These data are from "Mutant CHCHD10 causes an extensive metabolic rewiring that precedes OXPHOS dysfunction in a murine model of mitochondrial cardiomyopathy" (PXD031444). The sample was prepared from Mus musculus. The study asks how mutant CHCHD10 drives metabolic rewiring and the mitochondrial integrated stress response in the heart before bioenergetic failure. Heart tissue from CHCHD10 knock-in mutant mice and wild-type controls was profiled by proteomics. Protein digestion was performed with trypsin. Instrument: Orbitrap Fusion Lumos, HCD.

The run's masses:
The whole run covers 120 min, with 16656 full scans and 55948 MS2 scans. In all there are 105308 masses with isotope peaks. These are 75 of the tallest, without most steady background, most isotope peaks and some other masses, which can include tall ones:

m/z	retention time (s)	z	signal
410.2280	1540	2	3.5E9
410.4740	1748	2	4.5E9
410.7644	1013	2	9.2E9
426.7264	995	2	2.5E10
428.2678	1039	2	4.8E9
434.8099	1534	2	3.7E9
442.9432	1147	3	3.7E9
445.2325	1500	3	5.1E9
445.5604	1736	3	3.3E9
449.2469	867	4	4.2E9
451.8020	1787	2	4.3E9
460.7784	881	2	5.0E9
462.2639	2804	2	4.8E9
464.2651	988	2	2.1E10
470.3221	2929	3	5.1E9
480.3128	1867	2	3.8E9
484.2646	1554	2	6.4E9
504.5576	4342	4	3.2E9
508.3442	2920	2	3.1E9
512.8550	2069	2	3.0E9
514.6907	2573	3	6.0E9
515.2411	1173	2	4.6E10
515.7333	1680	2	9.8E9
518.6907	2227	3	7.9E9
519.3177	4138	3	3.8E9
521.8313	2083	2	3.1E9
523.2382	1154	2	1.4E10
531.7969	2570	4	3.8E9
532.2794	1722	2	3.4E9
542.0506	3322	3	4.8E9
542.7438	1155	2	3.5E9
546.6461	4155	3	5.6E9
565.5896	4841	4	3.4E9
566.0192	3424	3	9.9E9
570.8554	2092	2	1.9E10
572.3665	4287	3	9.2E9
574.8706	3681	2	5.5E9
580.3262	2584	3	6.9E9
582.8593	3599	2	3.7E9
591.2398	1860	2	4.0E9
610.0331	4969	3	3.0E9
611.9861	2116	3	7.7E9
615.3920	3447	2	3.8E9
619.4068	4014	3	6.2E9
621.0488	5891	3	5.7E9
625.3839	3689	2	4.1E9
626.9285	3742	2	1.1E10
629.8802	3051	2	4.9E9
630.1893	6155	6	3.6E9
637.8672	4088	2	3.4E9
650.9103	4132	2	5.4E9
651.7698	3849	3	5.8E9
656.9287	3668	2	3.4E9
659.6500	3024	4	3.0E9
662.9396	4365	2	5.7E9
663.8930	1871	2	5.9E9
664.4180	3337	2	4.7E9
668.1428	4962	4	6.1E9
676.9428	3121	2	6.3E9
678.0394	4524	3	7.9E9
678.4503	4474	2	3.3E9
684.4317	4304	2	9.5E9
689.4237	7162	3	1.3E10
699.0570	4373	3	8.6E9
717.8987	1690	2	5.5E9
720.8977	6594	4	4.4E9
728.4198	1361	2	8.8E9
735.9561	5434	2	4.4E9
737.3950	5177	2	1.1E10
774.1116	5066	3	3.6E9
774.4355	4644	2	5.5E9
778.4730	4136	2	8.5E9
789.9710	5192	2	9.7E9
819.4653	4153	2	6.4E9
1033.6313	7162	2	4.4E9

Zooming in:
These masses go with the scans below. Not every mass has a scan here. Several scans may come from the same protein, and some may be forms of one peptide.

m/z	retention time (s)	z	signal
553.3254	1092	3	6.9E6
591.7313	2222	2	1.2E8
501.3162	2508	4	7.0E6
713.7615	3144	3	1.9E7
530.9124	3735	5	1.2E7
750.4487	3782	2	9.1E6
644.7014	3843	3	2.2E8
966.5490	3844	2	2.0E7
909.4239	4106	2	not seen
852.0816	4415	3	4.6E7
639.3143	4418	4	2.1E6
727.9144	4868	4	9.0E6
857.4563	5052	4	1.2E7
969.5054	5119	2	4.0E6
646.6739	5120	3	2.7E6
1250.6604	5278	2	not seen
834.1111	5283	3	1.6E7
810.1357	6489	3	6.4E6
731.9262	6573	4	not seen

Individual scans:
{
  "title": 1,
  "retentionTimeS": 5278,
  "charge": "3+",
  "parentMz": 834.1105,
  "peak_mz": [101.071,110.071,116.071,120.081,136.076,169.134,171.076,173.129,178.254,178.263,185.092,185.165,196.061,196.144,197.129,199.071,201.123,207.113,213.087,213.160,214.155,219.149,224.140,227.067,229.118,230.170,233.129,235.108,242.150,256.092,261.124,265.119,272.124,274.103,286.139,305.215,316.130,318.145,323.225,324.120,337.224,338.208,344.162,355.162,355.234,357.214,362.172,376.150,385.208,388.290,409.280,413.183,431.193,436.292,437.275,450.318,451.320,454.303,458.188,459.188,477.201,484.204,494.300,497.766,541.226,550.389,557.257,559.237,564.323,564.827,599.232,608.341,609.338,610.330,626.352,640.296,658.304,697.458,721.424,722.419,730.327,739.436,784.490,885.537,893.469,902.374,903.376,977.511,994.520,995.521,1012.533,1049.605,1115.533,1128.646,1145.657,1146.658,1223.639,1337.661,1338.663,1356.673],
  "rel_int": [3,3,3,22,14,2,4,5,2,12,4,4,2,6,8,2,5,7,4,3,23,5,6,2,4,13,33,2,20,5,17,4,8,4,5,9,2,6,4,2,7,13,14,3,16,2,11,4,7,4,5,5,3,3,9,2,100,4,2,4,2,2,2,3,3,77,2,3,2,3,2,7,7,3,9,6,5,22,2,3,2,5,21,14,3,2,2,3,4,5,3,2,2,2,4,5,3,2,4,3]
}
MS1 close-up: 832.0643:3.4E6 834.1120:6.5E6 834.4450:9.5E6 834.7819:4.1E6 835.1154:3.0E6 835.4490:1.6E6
First choice: QILVGDIGDTVEDPYTSFVK[+304.2071], 99%
Fragment annotation:
y1	451.320
y2	550.389
y3	697.458
y4	784.490
y5	885.537
y7	1145.657
b2	242.150
b3	355.234
b4	454.303
b6	626.352
b7	739.436
b10	1012.533
y7-H2O++	564.323
b2-H2O	224.140
b3-H2O	337.224
b3-NH3	338.208
b4-H2O	436.292
b4-NH3	437.275
b5-NH3	494.300
b6-H2O	608.341
b7-H2O	721.424
b9-H2O	893.469
b10-H2O	994.520
b13-H2O	1337.661
a1	101.071
a2	214.155
int TV-CO	173.129
int DP-CO	185.092
int LV-CO	185.165
int TV	201.123
int SF-CO	207.113
int DP	213.087
int LV	213.160
int DI	229.118
int PY-CO	233.129
int SF	235.108
int GDT-H2O	256.092
int PY	261.124
int YT	265.119
int VGD	272.124
int GDT	274.103
int GDI	286.139
int PYT-H2O	344.162
int PYT	362.172
int DPY	376.150
int LVGD	385.208
int DPYT	477.201
immonium F	120.081
immonium Y	136.076
tag ion	305.215
y7-H2O++ 13C	564.827
b10-H2O 13C	995.521
y7 13C	1146.658
b13-H2O 13C	1338.663

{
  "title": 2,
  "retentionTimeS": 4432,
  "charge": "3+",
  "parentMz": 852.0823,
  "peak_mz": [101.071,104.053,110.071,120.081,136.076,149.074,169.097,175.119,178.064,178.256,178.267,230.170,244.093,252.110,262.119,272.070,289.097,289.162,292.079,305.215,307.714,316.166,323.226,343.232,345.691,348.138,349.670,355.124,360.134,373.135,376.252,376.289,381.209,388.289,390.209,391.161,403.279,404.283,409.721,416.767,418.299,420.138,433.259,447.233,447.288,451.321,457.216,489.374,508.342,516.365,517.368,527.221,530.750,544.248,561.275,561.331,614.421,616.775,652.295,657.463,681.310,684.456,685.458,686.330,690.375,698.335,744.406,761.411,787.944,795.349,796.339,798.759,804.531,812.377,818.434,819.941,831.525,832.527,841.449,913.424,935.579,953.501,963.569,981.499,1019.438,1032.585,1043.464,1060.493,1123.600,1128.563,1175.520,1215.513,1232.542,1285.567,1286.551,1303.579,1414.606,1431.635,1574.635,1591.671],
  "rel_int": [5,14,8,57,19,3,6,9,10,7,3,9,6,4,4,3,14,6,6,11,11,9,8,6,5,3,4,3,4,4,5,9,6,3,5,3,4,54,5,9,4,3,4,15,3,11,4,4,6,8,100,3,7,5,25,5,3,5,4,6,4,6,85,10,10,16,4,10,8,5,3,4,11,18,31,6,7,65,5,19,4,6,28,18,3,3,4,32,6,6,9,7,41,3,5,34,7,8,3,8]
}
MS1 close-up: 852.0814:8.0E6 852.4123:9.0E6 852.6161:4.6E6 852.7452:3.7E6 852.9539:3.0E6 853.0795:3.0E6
First choice: [+304.2071]-VIPAFMC[+57.0215]QAGDFTNHNGTGGR, 99%
Fragment annotation:
y1	175.119
y3	289.162
y4	390.209
y5	447.233
y6	561.275
y7	698.335
y7++	349.670
y8	812.377
y9	913.424
y9++	457.216
y10	1060.493
y10++	530.750
y11	1175.520
y12	1232.542
y12++	616.775
y13	1303.579
y13++	652.295
y14	1431.635
y15	1591.671
y15++	796.339
y19++	1019.438
b1	404.283
b2	517.368
b3	614.421
b4	685.458
b5	832.527
b6	963.569
b7	1123.600
y6-NH3	544.248
y7-NH3	681.310
y8-NH3	795.349
y10-NH3	1043.464
y12-NH3	1215.513
y13-H2O	1285.567
y13-NH3	1286.551
y14-NH3	1414.606
y15-NH3	1574.635
a1	376.289
a2	489.374
a4	657.463
a5	804.531
a6	935.579
int PA	169.097
int AGD	244.093
int NH	252.110
int C[+57.0215]Q	289.097
int MC[+57.0215]	292.079
int PAF	316.166
int C[+57.0215]QA	360.134
int AGDF	391.161
int MC[+57.0215]Q	420.138
immonium Q	101.071
immonium M	104.053
immonium H	110.071
immonium F	120.081
tag ion	305.215

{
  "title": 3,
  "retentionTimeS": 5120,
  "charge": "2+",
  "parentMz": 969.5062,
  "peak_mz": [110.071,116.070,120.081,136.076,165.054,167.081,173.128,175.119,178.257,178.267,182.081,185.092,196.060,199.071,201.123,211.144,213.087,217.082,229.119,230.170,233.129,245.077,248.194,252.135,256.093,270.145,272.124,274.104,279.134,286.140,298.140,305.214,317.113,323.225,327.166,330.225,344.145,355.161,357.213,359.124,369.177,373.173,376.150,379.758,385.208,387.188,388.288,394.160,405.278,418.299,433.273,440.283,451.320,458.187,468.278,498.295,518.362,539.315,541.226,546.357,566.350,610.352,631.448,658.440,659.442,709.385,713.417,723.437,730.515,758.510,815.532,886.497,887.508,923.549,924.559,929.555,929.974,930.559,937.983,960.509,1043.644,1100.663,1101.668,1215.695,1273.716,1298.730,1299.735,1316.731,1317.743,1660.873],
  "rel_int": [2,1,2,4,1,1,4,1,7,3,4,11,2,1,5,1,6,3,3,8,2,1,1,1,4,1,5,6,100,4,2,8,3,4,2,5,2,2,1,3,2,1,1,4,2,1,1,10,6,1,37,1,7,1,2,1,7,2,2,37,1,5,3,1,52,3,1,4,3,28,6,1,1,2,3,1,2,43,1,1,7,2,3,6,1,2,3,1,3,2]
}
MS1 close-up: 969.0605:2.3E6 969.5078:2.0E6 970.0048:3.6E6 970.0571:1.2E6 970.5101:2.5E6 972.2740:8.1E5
First choice: [+304.2071]-QILVGDIGDTVEDPY, 99%
Fragment annotation:
y1	182.081
y2	279.134
y3	394.160
b1	433.273
b2	546.357
b3	659.442
b4	758.510
b5	815.532
b6	930.559
b7	1043.644
b8	1100.663
b9	1215.695
b10	1316.731
y3-H2O	376.150
b10-H2O	1298.730
a1	405.278
a2	518.362
a3	631.448
a4	730.515
p-H2O++	960.509
int TV-CO	173.128
int DP-CO	185.092
int DT-H2O	199.071
int TV	201.123
int DP	213.087
int DT	217.082
int DI	229.119
int ED	245.077
int GDT-H2O	256.093
int VGD	272.124
int GDT	274.104
int GDI	286.140
int VED	344.145
int GDTV	373.173
int LVGD	385.208
int IGDT	387.188
immonium Y	136.076
tag ion	305.214
b10-H2O 13C	1299.735

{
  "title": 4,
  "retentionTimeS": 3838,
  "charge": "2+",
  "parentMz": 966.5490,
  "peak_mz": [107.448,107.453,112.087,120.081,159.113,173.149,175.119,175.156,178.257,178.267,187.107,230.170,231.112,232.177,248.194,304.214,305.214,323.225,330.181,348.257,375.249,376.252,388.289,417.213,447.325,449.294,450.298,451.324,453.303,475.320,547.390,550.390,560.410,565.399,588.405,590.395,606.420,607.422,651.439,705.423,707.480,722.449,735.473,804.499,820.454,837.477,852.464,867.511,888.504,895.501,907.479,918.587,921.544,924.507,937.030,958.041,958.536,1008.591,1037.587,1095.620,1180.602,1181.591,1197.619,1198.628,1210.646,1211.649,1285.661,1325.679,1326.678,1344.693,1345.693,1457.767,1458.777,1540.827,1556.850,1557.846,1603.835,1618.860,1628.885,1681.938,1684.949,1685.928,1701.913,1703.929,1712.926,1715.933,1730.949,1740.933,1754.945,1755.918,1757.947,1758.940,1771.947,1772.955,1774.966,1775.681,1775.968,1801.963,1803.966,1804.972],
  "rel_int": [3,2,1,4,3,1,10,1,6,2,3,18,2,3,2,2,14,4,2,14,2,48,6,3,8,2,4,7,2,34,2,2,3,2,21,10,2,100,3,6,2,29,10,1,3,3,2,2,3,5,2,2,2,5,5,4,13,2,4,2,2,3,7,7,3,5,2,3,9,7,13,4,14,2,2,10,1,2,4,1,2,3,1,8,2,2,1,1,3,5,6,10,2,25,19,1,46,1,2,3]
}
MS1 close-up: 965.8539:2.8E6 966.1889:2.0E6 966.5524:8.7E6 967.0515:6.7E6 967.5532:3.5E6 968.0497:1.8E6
First choice: [+304.2071]-AVLFC[+57.0215]LSDDK[+304.2071]R, 99%
Fragment annotation:
y1	175.119
y2	607.422
y3	722.449
y4	837.477
y5	924.507
y6	1037.587
y7	1197.619
y8	1344.693
y9	1457.767
y10	1556.850
b1	376.252
b2	475.320
b3	588.405
b4	735.473
b5	895.501
b6	1008.591
b7	1095.620
b8	1210.646
b9	1325.679
y2-NH3	590.395
y3-NH3	705.423
y4-NH3	820.454
y5-NH3	907.479
y7-NH3	1180.602
y8-H2O	1326.678
a1	348.257
a2	447.325
a3	560.410
a4	707.480
a5	867.511
p-NH3++	958.041
immonium R-NH3	112.087
immonium F	120.081
tag ion	305.214
y7 13C	1198.628

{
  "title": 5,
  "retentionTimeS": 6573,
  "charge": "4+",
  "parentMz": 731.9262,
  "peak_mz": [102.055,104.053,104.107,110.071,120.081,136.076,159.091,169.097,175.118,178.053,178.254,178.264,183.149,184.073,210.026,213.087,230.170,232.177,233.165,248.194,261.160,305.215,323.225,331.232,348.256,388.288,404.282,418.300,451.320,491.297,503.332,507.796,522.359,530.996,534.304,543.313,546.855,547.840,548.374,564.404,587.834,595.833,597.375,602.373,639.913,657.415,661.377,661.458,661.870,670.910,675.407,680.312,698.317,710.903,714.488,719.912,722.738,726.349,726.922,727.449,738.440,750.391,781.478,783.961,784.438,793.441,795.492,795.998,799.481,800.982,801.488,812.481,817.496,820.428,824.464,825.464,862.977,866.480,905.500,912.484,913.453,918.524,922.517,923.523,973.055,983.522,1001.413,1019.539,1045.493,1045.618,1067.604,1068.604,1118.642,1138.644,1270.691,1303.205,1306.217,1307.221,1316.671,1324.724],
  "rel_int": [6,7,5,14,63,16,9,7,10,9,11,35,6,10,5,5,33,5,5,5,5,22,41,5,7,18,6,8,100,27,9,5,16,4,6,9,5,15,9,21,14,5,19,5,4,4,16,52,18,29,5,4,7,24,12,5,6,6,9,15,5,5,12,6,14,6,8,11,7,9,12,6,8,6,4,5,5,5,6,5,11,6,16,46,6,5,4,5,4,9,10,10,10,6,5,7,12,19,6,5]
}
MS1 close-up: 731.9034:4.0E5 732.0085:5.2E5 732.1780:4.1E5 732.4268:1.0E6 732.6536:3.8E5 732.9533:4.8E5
First choice: [+304.2071]-K[+304.2071]EDLVFIFWAPESAPLK[+304.2071] + a sodium ion in place of a proton (+21.982 Da) (site open), 90%
Fragment annotation:
y1	451.320
y2	564.404
y3	661.458
y3++	331.232
y7	1067.604
y7++	534.304
y8	1138.644
y9	1324.724
y12++	866.480
b3++	491.297
b4++	547.840
b5++	597.375
b6++	670.910
b7++	727.449
b8++	800.982
y4-H2O	714.488
immonium E	102.055
immonium F	120.081
immonium W	159.091
tag ion	305.215
b8++ 13C	801.488
y7 13C	1068.604

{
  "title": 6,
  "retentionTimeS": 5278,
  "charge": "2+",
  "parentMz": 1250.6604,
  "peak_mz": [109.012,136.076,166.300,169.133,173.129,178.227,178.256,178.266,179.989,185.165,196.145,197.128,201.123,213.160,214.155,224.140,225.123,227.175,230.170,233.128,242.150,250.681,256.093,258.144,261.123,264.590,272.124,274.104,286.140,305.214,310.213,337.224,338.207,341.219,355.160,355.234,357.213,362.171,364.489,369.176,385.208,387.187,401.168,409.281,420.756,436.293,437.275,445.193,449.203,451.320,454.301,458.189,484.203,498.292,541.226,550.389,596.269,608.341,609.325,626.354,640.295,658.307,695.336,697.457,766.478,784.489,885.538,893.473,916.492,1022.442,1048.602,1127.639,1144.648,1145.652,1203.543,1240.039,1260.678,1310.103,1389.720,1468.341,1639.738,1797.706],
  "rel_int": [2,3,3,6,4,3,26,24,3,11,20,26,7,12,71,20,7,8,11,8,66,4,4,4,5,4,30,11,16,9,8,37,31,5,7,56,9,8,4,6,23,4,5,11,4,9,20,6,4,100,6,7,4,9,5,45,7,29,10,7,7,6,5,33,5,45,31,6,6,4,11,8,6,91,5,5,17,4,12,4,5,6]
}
The same neutral mass as scan 1, at another charge and at about the same time. Shared peaks include that scan's b4, b6, y1, y2, y3, y4, y5 and y7.
First choice: QILVGDIGDTVEDPYTSFVK[+304.2071], 99%
Fragment annotation:
y1	451.320
y2	550.389
y3	697.457
y4	784.489
y5	885.538
y6	1048.602
y7	1145.652
y8	1260.678
y9	1389.720
b2	242.150
b3	355.234
b4	454.301
b6	626.354
y4-H2O	766.478
y7-H2O	1127.639
b2-H2O	224.140
b2-NH3	225.123
b3-H2O	337.224
b3-NH3	338.207
b4-H2O	436.293
b4-NH3	437.275
b6-H2O	608.341
b6-NH3	609.325
b9-H2O	893.473
a2	214.155
int TV-CO	173.129
int LV-CO	185.165
int TV	201.123
int LV	213.160
int IL	227.175
int PY-CO	233.128
int GDT-H2O	256.093
int PY	261.123
int VGD	272.124
int GDT	274.104
int GDI	286.140
int PYT	362.171
int LVGD	385.208
int IGDT	387.187
int DIGD	401.168
int DTVE	445.193
int PYTS	449.203
int PYTSF	596.269
int PYTSFV	695.336
immonium Y	136.076
tag ion	305.214

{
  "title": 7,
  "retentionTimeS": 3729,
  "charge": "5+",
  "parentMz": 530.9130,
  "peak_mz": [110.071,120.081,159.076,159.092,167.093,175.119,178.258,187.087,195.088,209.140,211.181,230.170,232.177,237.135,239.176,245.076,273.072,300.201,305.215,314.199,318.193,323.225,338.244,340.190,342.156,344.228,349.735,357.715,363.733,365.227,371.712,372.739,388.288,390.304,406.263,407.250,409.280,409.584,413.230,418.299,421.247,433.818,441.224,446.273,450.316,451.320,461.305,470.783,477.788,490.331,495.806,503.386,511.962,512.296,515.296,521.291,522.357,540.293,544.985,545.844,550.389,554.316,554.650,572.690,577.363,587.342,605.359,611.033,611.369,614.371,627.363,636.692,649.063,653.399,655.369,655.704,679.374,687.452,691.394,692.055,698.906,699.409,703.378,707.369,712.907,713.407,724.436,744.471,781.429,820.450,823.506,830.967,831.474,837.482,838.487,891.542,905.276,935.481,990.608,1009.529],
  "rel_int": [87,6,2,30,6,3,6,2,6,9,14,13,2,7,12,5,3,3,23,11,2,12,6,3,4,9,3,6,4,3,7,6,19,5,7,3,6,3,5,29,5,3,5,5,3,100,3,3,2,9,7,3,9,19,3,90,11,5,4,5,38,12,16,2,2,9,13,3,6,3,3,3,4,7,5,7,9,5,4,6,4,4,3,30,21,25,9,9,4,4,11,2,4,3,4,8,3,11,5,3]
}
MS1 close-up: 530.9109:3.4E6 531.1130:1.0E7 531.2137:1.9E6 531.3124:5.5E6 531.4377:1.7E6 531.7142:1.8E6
First choice: [+304.2071]-TDWLDGK[+304.2071]HVVFGHVK[+304.2071], 99%
Fragment annotation:
y1	451.320
y2	550.389
y3	687.452
y3++	344.228
y4	744.471
y4++	372.739
y5	891.542
y5++	446.273
y6	990.608
y6++	495.806
y8+++	409.584
y10+++	572.690
y11+++	611.033
b1	406.263
b2	521.291
b3	707.369
b4	820.450
b5	935.481
b7++	712.907
b8++	781.429
b9++	830.967
b9+++	554.316
b10+++	587.342
b12+++	655.369
y8-NH3++	605.359
a3	679.374
int GH-CO	167.093
int GH	195.088
int HV-CO	209.140
int HV	237.135
int FGH	342.156
int VFGH	441.224
int GK[+304.2071]	490.331
immonium H	110.071
immonium F	120.081
immonium W	159.092
tag ion	305.215
b9+++ 13C	554.650
y11+++ 13C	611.369
b12+++ 13C	655.704
b7++ 13C	713.407
b9++ 13C	831.474

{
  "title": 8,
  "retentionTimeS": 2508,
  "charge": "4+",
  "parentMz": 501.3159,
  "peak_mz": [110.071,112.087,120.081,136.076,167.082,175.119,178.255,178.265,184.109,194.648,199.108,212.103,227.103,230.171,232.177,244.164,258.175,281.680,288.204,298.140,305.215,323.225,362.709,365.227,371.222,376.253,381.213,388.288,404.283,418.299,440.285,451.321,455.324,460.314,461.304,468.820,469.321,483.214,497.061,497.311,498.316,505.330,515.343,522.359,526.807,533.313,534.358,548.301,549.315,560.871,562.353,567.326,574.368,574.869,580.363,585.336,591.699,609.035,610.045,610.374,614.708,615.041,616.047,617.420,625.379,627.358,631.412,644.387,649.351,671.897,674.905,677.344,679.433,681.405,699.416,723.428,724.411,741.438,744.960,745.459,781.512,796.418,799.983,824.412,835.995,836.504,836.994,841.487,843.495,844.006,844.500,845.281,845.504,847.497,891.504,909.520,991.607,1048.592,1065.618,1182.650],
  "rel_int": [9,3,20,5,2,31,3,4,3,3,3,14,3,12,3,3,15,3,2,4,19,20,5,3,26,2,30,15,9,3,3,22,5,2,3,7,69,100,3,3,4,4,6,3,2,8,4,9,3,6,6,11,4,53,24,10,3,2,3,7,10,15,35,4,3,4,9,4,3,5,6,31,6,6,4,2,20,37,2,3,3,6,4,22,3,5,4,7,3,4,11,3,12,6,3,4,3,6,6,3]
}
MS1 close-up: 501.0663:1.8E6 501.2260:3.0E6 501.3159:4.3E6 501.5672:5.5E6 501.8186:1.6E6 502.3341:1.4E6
First choice: [+304.2071]-VTK[+304.2071]PNIPEAIRR, 99%
Fragment annotation:
y1	175.119
y4	515.343
y4++	258.175
y5	644.387
y6	741.438
y6++	371.222
y9	1065.618
y9++	533.313
y11++	799.983
b1	404.283
b2	505.330
b3++	469.321
b5++	574.869
b6++	631.412
b11+++	610.045
y4-NH3	498.316
y5-NH3	627.358
y6-H2O	723.428
y6-NH3	724.411
y6-NH3++	362.709
y9-NH3	1048.592
b3-H2O++	460.314
p-NH3++++	497.061
int PEA	298.140
int PEAIR	567.326
immonium R-NH3	112.087
tag ion	305.215
p-NH3++++ 13C	497.311

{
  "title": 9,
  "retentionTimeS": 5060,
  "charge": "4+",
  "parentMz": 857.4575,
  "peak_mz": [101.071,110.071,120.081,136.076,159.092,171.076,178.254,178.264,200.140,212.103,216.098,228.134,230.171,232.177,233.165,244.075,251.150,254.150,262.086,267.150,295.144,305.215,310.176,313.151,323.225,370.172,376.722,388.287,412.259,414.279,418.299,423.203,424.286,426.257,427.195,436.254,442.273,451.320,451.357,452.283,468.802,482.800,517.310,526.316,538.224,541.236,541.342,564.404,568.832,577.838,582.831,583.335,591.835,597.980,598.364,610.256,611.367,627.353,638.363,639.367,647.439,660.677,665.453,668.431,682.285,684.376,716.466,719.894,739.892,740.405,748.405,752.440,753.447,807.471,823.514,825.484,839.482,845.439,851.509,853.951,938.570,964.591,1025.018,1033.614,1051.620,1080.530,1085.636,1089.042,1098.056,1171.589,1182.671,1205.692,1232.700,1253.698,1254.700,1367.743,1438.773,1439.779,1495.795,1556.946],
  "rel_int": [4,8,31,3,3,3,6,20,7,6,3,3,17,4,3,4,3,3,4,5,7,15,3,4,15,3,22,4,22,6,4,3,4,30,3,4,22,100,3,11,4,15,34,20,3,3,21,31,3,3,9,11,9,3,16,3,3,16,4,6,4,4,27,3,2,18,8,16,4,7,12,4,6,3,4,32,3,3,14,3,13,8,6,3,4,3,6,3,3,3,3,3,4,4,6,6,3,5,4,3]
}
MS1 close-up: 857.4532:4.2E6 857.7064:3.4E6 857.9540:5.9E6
First choice: [+304.2071]-HVGPGVLSMANAGPNTNGSQFFIC[+57.0215]TIK[+304.2071] via the M+1 peak, 60% or [+304.2071]-HVGPGVLSMANAGPNTN[+0.9840]GSQFFIC[+57.0215]TIK[+304.2071], 25%
Fragment annotation, assuming the first:
y1	451.320
y2	564.404
y3	665.453
y4	825.484
y5	938.570
y6	1085.636
y7	1232.700
b1	442.273
b2	541.342
b3	598.364
b5	752.440
b5++	376.722
b6	851.509
b6++	426.257
b7	964.591
b7++	482.800
b8	1051.620
b8++	526.316
b9	1182.671
b9++	591.835
b10	1253.698
b10++	627.353
b11	1367.743
b11++	684.376
b12	1438.773
b12++	719.894
b13	1495.795
b13++	748.405
b15++	853.951
y3-H2O	647.439
y4-H2O	807.471
b8-H2O	1033.614
b8-H2O++	517.310
b9-H2O++	582.831
b13-NH3++	739.892
b15-NH3++	845.439
b19-NH3++	1025.018
b20-NH3++	1089.042
a1	414.279
a6	823.514
int PN	212.103
int NT	216.098
int C[+57.0215]T-H2O	244.075
int VGP	254.150
int C[+57.0215]T	262.086
int FF-CO	267.150
int FF	295.144
int PNT	313.151
int GPNT	370.172
int QFF	423.203
int PNTN	427.195
immonium Q	101.071
immonium H	110.071
immonium F	120.081
tag ion	305.215
b9-H2O++ 13C	583.335
b5 13C	753.447
b10 13C	1254.700
b12 13C	1439.779

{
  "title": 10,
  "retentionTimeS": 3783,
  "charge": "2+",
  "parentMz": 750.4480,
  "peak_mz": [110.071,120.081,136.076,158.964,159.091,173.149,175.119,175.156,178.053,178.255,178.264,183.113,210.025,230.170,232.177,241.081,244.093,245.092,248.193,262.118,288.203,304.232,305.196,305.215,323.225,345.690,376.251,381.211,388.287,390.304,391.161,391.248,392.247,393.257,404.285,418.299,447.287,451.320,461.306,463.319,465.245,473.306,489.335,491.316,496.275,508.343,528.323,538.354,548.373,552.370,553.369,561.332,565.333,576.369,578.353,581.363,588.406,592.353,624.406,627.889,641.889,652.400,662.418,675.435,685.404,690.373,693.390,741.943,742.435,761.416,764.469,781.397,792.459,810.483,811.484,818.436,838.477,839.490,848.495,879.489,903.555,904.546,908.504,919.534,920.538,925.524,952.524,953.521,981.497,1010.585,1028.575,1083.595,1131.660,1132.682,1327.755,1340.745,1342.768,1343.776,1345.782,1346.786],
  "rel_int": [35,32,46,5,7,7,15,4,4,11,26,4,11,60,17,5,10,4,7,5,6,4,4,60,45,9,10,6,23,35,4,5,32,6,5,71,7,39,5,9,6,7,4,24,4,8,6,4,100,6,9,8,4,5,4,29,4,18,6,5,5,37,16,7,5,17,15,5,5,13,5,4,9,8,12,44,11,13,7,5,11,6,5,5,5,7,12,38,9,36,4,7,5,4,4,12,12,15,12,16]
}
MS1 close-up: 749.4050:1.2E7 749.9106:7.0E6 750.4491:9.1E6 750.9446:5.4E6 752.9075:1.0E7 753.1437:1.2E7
First choice: [+304.2071]-LYAWNPK[+304.2071], 99%
Fragment annotation:
y1	451.320
y2	548.373
y3	662.418
y4	848.495
y5	919.534
b1	418.299
b2	581.363
b3	652.400
b4	838.477
b5	952.524
a1	390.304
a2	553.369
a3	624.406
a4	810.483
immonium Y	136.076
immonium W	159.091
tag ion	305.215
y5 13C	920.538

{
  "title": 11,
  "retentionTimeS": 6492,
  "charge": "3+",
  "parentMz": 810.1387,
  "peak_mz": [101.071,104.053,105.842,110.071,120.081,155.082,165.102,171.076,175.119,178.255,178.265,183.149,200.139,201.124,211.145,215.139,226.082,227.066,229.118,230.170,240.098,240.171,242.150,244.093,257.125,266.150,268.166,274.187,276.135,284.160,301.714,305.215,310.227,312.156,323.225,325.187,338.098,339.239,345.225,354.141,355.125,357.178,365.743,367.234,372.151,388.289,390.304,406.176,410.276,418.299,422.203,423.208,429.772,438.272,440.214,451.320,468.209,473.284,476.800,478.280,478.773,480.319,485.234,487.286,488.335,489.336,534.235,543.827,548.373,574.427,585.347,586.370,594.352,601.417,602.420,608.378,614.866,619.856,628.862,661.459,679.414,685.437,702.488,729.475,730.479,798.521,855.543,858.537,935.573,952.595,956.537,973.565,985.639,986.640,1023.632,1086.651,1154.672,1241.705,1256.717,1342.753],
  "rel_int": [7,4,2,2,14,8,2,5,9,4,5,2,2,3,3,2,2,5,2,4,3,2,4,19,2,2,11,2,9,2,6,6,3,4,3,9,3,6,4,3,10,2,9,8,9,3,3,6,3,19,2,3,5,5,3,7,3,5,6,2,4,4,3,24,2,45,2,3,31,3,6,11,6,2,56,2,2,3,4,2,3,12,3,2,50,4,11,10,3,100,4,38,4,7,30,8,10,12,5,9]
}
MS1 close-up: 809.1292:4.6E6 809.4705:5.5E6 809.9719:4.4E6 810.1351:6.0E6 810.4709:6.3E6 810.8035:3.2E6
First choice: [+304.2071]-LALQQDLTSMAPGLVIQAVR, 99%
Fragment annotation:
y1	175.119
y2	274.187
y3	345.225
y4	473.284
y5	586.370
y6	685.437
y7	798.521
y8	855.543
y9	952.595
y9++	476.800
y10	1023.632
y11	1154.672
y12	1241.705
y13	1342.753
b1	418.299
b2	489.336
b3	602.420
b4	730.479
b5	858.537
b6	973.565
b7	1086.651
y9-NH3	935.573
b6-NH3	956.537
b9-H2O	1256.717
a1	390.304
a3	574.427
a4	702.488
int PG	155.082
int DL-CO	201.124
int LT	215.139
int DL	229.118
int LQ	242.150
int QD	244.093
int QQ	257.125
int PGL	268.166
int QDL	357.178
int PGLV	367.234
int QQD	372.151
int PGLVI	480.319
int LQQD	485.234
int PGLVIQ	608.378
immonium Q	101.071
immonium M	104.053
tag ion	305.215

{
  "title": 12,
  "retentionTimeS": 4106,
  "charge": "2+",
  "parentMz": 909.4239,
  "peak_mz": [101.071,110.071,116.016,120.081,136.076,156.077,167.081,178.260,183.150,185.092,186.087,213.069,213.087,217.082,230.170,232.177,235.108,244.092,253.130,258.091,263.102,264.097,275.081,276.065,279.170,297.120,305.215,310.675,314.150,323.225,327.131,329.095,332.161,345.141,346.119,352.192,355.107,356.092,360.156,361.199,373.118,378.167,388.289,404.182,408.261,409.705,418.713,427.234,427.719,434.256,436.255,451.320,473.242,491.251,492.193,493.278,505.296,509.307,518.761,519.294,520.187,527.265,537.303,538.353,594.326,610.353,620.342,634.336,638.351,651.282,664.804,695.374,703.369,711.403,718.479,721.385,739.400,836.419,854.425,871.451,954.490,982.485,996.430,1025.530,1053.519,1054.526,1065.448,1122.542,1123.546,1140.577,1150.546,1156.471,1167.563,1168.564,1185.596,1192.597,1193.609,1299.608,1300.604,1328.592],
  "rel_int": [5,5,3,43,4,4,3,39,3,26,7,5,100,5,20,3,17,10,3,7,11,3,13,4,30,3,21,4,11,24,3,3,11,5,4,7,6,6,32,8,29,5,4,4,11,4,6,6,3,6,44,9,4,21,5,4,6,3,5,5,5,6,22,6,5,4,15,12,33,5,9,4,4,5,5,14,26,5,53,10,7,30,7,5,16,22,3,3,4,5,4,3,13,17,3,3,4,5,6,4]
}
First choice: [+304.2071]-MTTTDQANC[+57.0215]PDFL, 99%
Fragment annotation:
y2	279.170
y4	491.251
y5	651.282
b1	436.255
b2	537.303
b3	638.351
b4	739.400
b5	854.425
b6	982.485
b7	1053.519
b8	1167.563
y4-H2O	473.242
b2-H2O	519.294
b3-H2O	620.342
b4-H2O	721.385
b5-H2O	836.419
b8-NH3	1150.546
a1	408.261
a2	509.307
a3	610.353
a4	711.403
a6	954.490
a7	1025.530
int TDQ-H2O	327.131
int TDQ	345.141
int ANC[+57.0215]	346.119
int PDF	360.156
int C[+57.0215]PD	373.118
int C[+57.0215]PDF	520.187
immonium Q	101.071
immonium F	120.081
tag ion	305.215
b8 13C	1168.564

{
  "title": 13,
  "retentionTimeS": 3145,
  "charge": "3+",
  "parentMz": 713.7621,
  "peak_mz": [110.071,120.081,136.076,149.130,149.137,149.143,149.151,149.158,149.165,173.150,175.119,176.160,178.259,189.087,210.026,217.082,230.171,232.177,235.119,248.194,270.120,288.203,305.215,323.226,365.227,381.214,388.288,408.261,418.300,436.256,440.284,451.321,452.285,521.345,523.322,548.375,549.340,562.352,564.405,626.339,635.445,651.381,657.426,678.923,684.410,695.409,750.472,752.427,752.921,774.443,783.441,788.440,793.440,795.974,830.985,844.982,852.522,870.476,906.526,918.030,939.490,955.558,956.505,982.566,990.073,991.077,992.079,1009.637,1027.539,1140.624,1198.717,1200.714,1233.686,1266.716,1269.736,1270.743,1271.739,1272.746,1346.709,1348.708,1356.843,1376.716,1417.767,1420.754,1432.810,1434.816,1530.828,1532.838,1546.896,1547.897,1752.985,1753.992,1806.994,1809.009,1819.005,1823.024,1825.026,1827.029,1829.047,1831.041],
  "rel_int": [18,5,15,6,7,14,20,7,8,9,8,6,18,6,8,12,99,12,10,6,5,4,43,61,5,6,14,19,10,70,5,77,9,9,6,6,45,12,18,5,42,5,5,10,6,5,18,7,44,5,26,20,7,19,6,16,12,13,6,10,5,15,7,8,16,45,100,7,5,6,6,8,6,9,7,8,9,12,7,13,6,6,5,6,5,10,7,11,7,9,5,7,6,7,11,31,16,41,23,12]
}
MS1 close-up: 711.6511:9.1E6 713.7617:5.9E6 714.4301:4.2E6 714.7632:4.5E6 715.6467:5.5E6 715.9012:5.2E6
First choice: [+304.2071]-MIYASSK[+304.2071]DAIK[+304.2071], 99%
Fragment annotation:
y1	451.321
y2	564.405
y3	635.445
y4	750.472
y7	1356.843
y7++	678.923
y9++	795.974
y10++	852.522
b1	436.256
b2	549.340
b4	783.441
b5	870.476
b7++	695.409
b8++	752.921
b9++	788.440
b10++	844.982
b6-H2O	939.490
a1	408.261
a2	521.345
a3	684.410
immonium Y	136.076
tag ion	305.215

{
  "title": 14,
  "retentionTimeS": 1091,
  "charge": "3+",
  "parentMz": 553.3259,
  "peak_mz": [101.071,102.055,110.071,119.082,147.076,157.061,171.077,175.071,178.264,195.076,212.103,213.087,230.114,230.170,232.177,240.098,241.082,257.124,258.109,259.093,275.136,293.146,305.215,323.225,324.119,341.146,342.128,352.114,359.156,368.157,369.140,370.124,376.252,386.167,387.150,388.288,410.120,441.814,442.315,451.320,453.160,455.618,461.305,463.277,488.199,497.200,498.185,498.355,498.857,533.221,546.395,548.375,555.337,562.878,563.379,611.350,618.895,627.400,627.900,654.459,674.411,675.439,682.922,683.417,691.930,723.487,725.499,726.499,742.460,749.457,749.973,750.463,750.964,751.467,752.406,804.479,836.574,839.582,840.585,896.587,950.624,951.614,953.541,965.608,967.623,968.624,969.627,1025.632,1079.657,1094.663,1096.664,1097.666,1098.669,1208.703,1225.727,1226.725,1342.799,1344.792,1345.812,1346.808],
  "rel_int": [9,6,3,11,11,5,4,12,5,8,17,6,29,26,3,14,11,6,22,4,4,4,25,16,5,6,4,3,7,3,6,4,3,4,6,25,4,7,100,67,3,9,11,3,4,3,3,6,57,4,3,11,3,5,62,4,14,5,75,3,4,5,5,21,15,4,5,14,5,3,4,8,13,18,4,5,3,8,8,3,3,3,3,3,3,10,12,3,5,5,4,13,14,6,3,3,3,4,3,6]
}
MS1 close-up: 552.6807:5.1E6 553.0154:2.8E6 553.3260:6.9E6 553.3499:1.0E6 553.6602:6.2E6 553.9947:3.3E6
First choice: SSTQEEIK[+304.2071]K[+304.2071], 99%
Fragment annotation:
y1	451.320
y2++	442.315
y3++	498.857
y4++	563.379
y5++	627.900
y6++	691.930
y7++	742.460
b2	175.071
b5	533.221
y5-H2O++	618.895
y6-H2O++	682.922
y6-NH3++	683.417
b2-H2O	157.061
b3-H2O	258.109
b4-H2O	386.167
b4-NH3	387.150
a2	147.076
int TQ-H2O	212.103
int TQ	230.114
int EE-H2O	241.082
int EE	259.093
int TQE-H2O	341.146
int TQE	359.156
int TQEE	488.199
int IK[+304.2071]	546.395
int EIK[+304.2071]	675.439
int EEIK[+304.2071]	804.479
immonium Q	101.071
immonium E	102.055
tag ion	305.215

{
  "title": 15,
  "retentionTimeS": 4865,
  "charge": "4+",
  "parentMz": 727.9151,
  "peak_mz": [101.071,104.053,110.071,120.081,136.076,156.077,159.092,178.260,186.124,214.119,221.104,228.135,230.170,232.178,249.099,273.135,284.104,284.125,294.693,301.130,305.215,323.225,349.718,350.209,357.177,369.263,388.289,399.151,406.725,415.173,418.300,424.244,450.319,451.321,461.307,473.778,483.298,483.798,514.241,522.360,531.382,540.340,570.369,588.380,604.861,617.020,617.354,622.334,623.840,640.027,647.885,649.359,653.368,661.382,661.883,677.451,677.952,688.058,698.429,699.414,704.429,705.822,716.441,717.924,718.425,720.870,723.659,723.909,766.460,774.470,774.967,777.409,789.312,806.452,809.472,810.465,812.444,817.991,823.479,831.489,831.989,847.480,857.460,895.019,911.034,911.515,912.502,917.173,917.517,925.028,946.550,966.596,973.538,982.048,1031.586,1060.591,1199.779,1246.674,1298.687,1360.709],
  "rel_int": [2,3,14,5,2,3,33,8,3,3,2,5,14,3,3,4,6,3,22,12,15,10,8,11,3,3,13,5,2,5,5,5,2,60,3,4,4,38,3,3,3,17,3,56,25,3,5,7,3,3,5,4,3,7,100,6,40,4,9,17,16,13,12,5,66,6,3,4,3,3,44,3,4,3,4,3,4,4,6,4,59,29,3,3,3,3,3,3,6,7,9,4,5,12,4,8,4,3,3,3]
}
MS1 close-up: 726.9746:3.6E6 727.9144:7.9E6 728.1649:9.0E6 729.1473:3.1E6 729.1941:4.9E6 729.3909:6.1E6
First choice: [+304.2071]-K[+304.2071]NDIENILNWNVMQHK[+304.2071], 99%
Fragment annotation:
y1	451.321
y2	588.380
y2++	294.693
y3	716.441
y4	847.480
y4++	424.244
y5	946.550
y5++	473.778
y6	1060.591
y7	1246.674
y7++	623.840
y8	1360.709
b1++	369.263
b3	966.596
b3++	483.798
b4++	540.340
b5++	604.861
b6++	661.883
b7++	718.425
b8++	774.967
b9++	831.989
b10++	925.028
b11++	982.048
b12++	1031.586
y2-H2O	570.369
y3-H2O	698.429
y3-NH3	699.414
y3-NH3++	350.209
b6-NH3++	653.368
b8-NH3++	766.460
b9-NH3++	823.479
b11-NH3++	973.538
p-NH3++++	723.659
int NV-CO	186.124
int NV	214.119
int NI	228.135
int NW-CO	273.135
int NW	301.130
int IEN	357.177
int NWN	415.173
int NWNV	514.241
immonium Q	101.071
immonium M	104.053
immonium H	110.071
immonium W	159.092
tag ion	305.215
p-NH3++++ 13C	723.909

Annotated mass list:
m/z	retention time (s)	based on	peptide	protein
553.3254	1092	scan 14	SSTQEEIK[+304.2071]K[+304.2071]	Cfl2
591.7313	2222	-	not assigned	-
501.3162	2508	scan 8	[+304.2071]-VTK[+304.2071]PNIPEAIRR	Erlin2
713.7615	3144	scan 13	[+304.2071]-MIYASSK[+304.2071]DAIK[+304.2071]	Cfl2 (or a close relative)
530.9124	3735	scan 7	[+304.2071]-TDWLDGK[+304.2071]HVVFGHVK[+304.2071]	Ppif
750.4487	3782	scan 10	[+304.2071]-LYAWNPK[+304.2071]	Aco1
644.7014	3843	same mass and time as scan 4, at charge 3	[+304.2071]-AVLFC[+57.0215]LSDDK[+304.2071]R	Cfl2
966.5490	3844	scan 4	[+304.2071]-AVLFC[+57.0215]LSDDK[+304.2071]R	Cfl2
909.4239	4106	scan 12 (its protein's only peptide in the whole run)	[+304.2071]-MTTTDQANC[+57.0215]PDFL	Apod (rests on one peptide)
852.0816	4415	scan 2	[+304.2071]-VIPAFMC[+57.0215]QAGDFTNHNGTGGR	Ppif
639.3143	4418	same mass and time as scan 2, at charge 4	[+304.2071]-VIPAFMC[+57.0215]QAGDFTNHNGTGGR	Ppif
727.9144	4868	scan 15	[+304.2071]-K[+304.2071]NDIENILNWNVMQHK[+304.2071]	Aco1
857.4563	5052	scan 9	[+304.2071]-HVGPGVLSMANAGPNTNGSQFFIC[+57.0215]TIK[+304.2071] via the M+1 peak (uncertain)	Ppif
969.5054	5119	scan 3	[+304.2071]-QILVGDIGDTVEDPY	Cfl2
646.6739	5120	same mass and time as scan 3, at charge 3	[+304.2071]-QILVGDIGDTVEDPY	Cfl2
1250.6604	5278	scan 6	QILVGDIGDTVEDPYTSFVK[+304.2071]	Cfl2
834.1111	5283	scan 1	QILVGDIGDTVEDPYTSFVK[+304.2071]	Cfl2
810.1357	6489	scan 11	[+304.2071]-LALQQDLTSMAPGLVIQAVR	Erlin2
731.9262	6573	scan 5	[+304.2071]-K[+304.2071]EDLVFIFWAPESAPLK[+304.2071] plus a sodium ion in place of a proton (+21.982 Da), site not determined	Cfl2

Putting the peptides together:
- Scans 1, 3, 4, 5, 6, 13 and 14: 6 peptides of Cofilin-2 (Cfl2, P45591). These scans cover residues 23-31, 35-45, 54-73, 96-112 and 115-125 of its 166 residues. 1 of the peptides could also come from a close relative.
- Scans 2, 7 and 9: 3 peptides of Peptidyl-prolyl cis-trans isomerase F, mitochondrial (Ppif, Q99KR7). These scans cover residues 97-117 and 133-174 of its 206 residues.
- Scans 8 and 11: 2 peptides of Erlin-2 (Erlin2, Q8BFZ9). These scans cover residues 150-181 of its 340 residues.
- Scans 10 and 15: 2 peptides of Cytoplasmic aconitate hydratase (Aco1, P28271). These scans cover residues 57-72 and 633-639 of its 889 residues.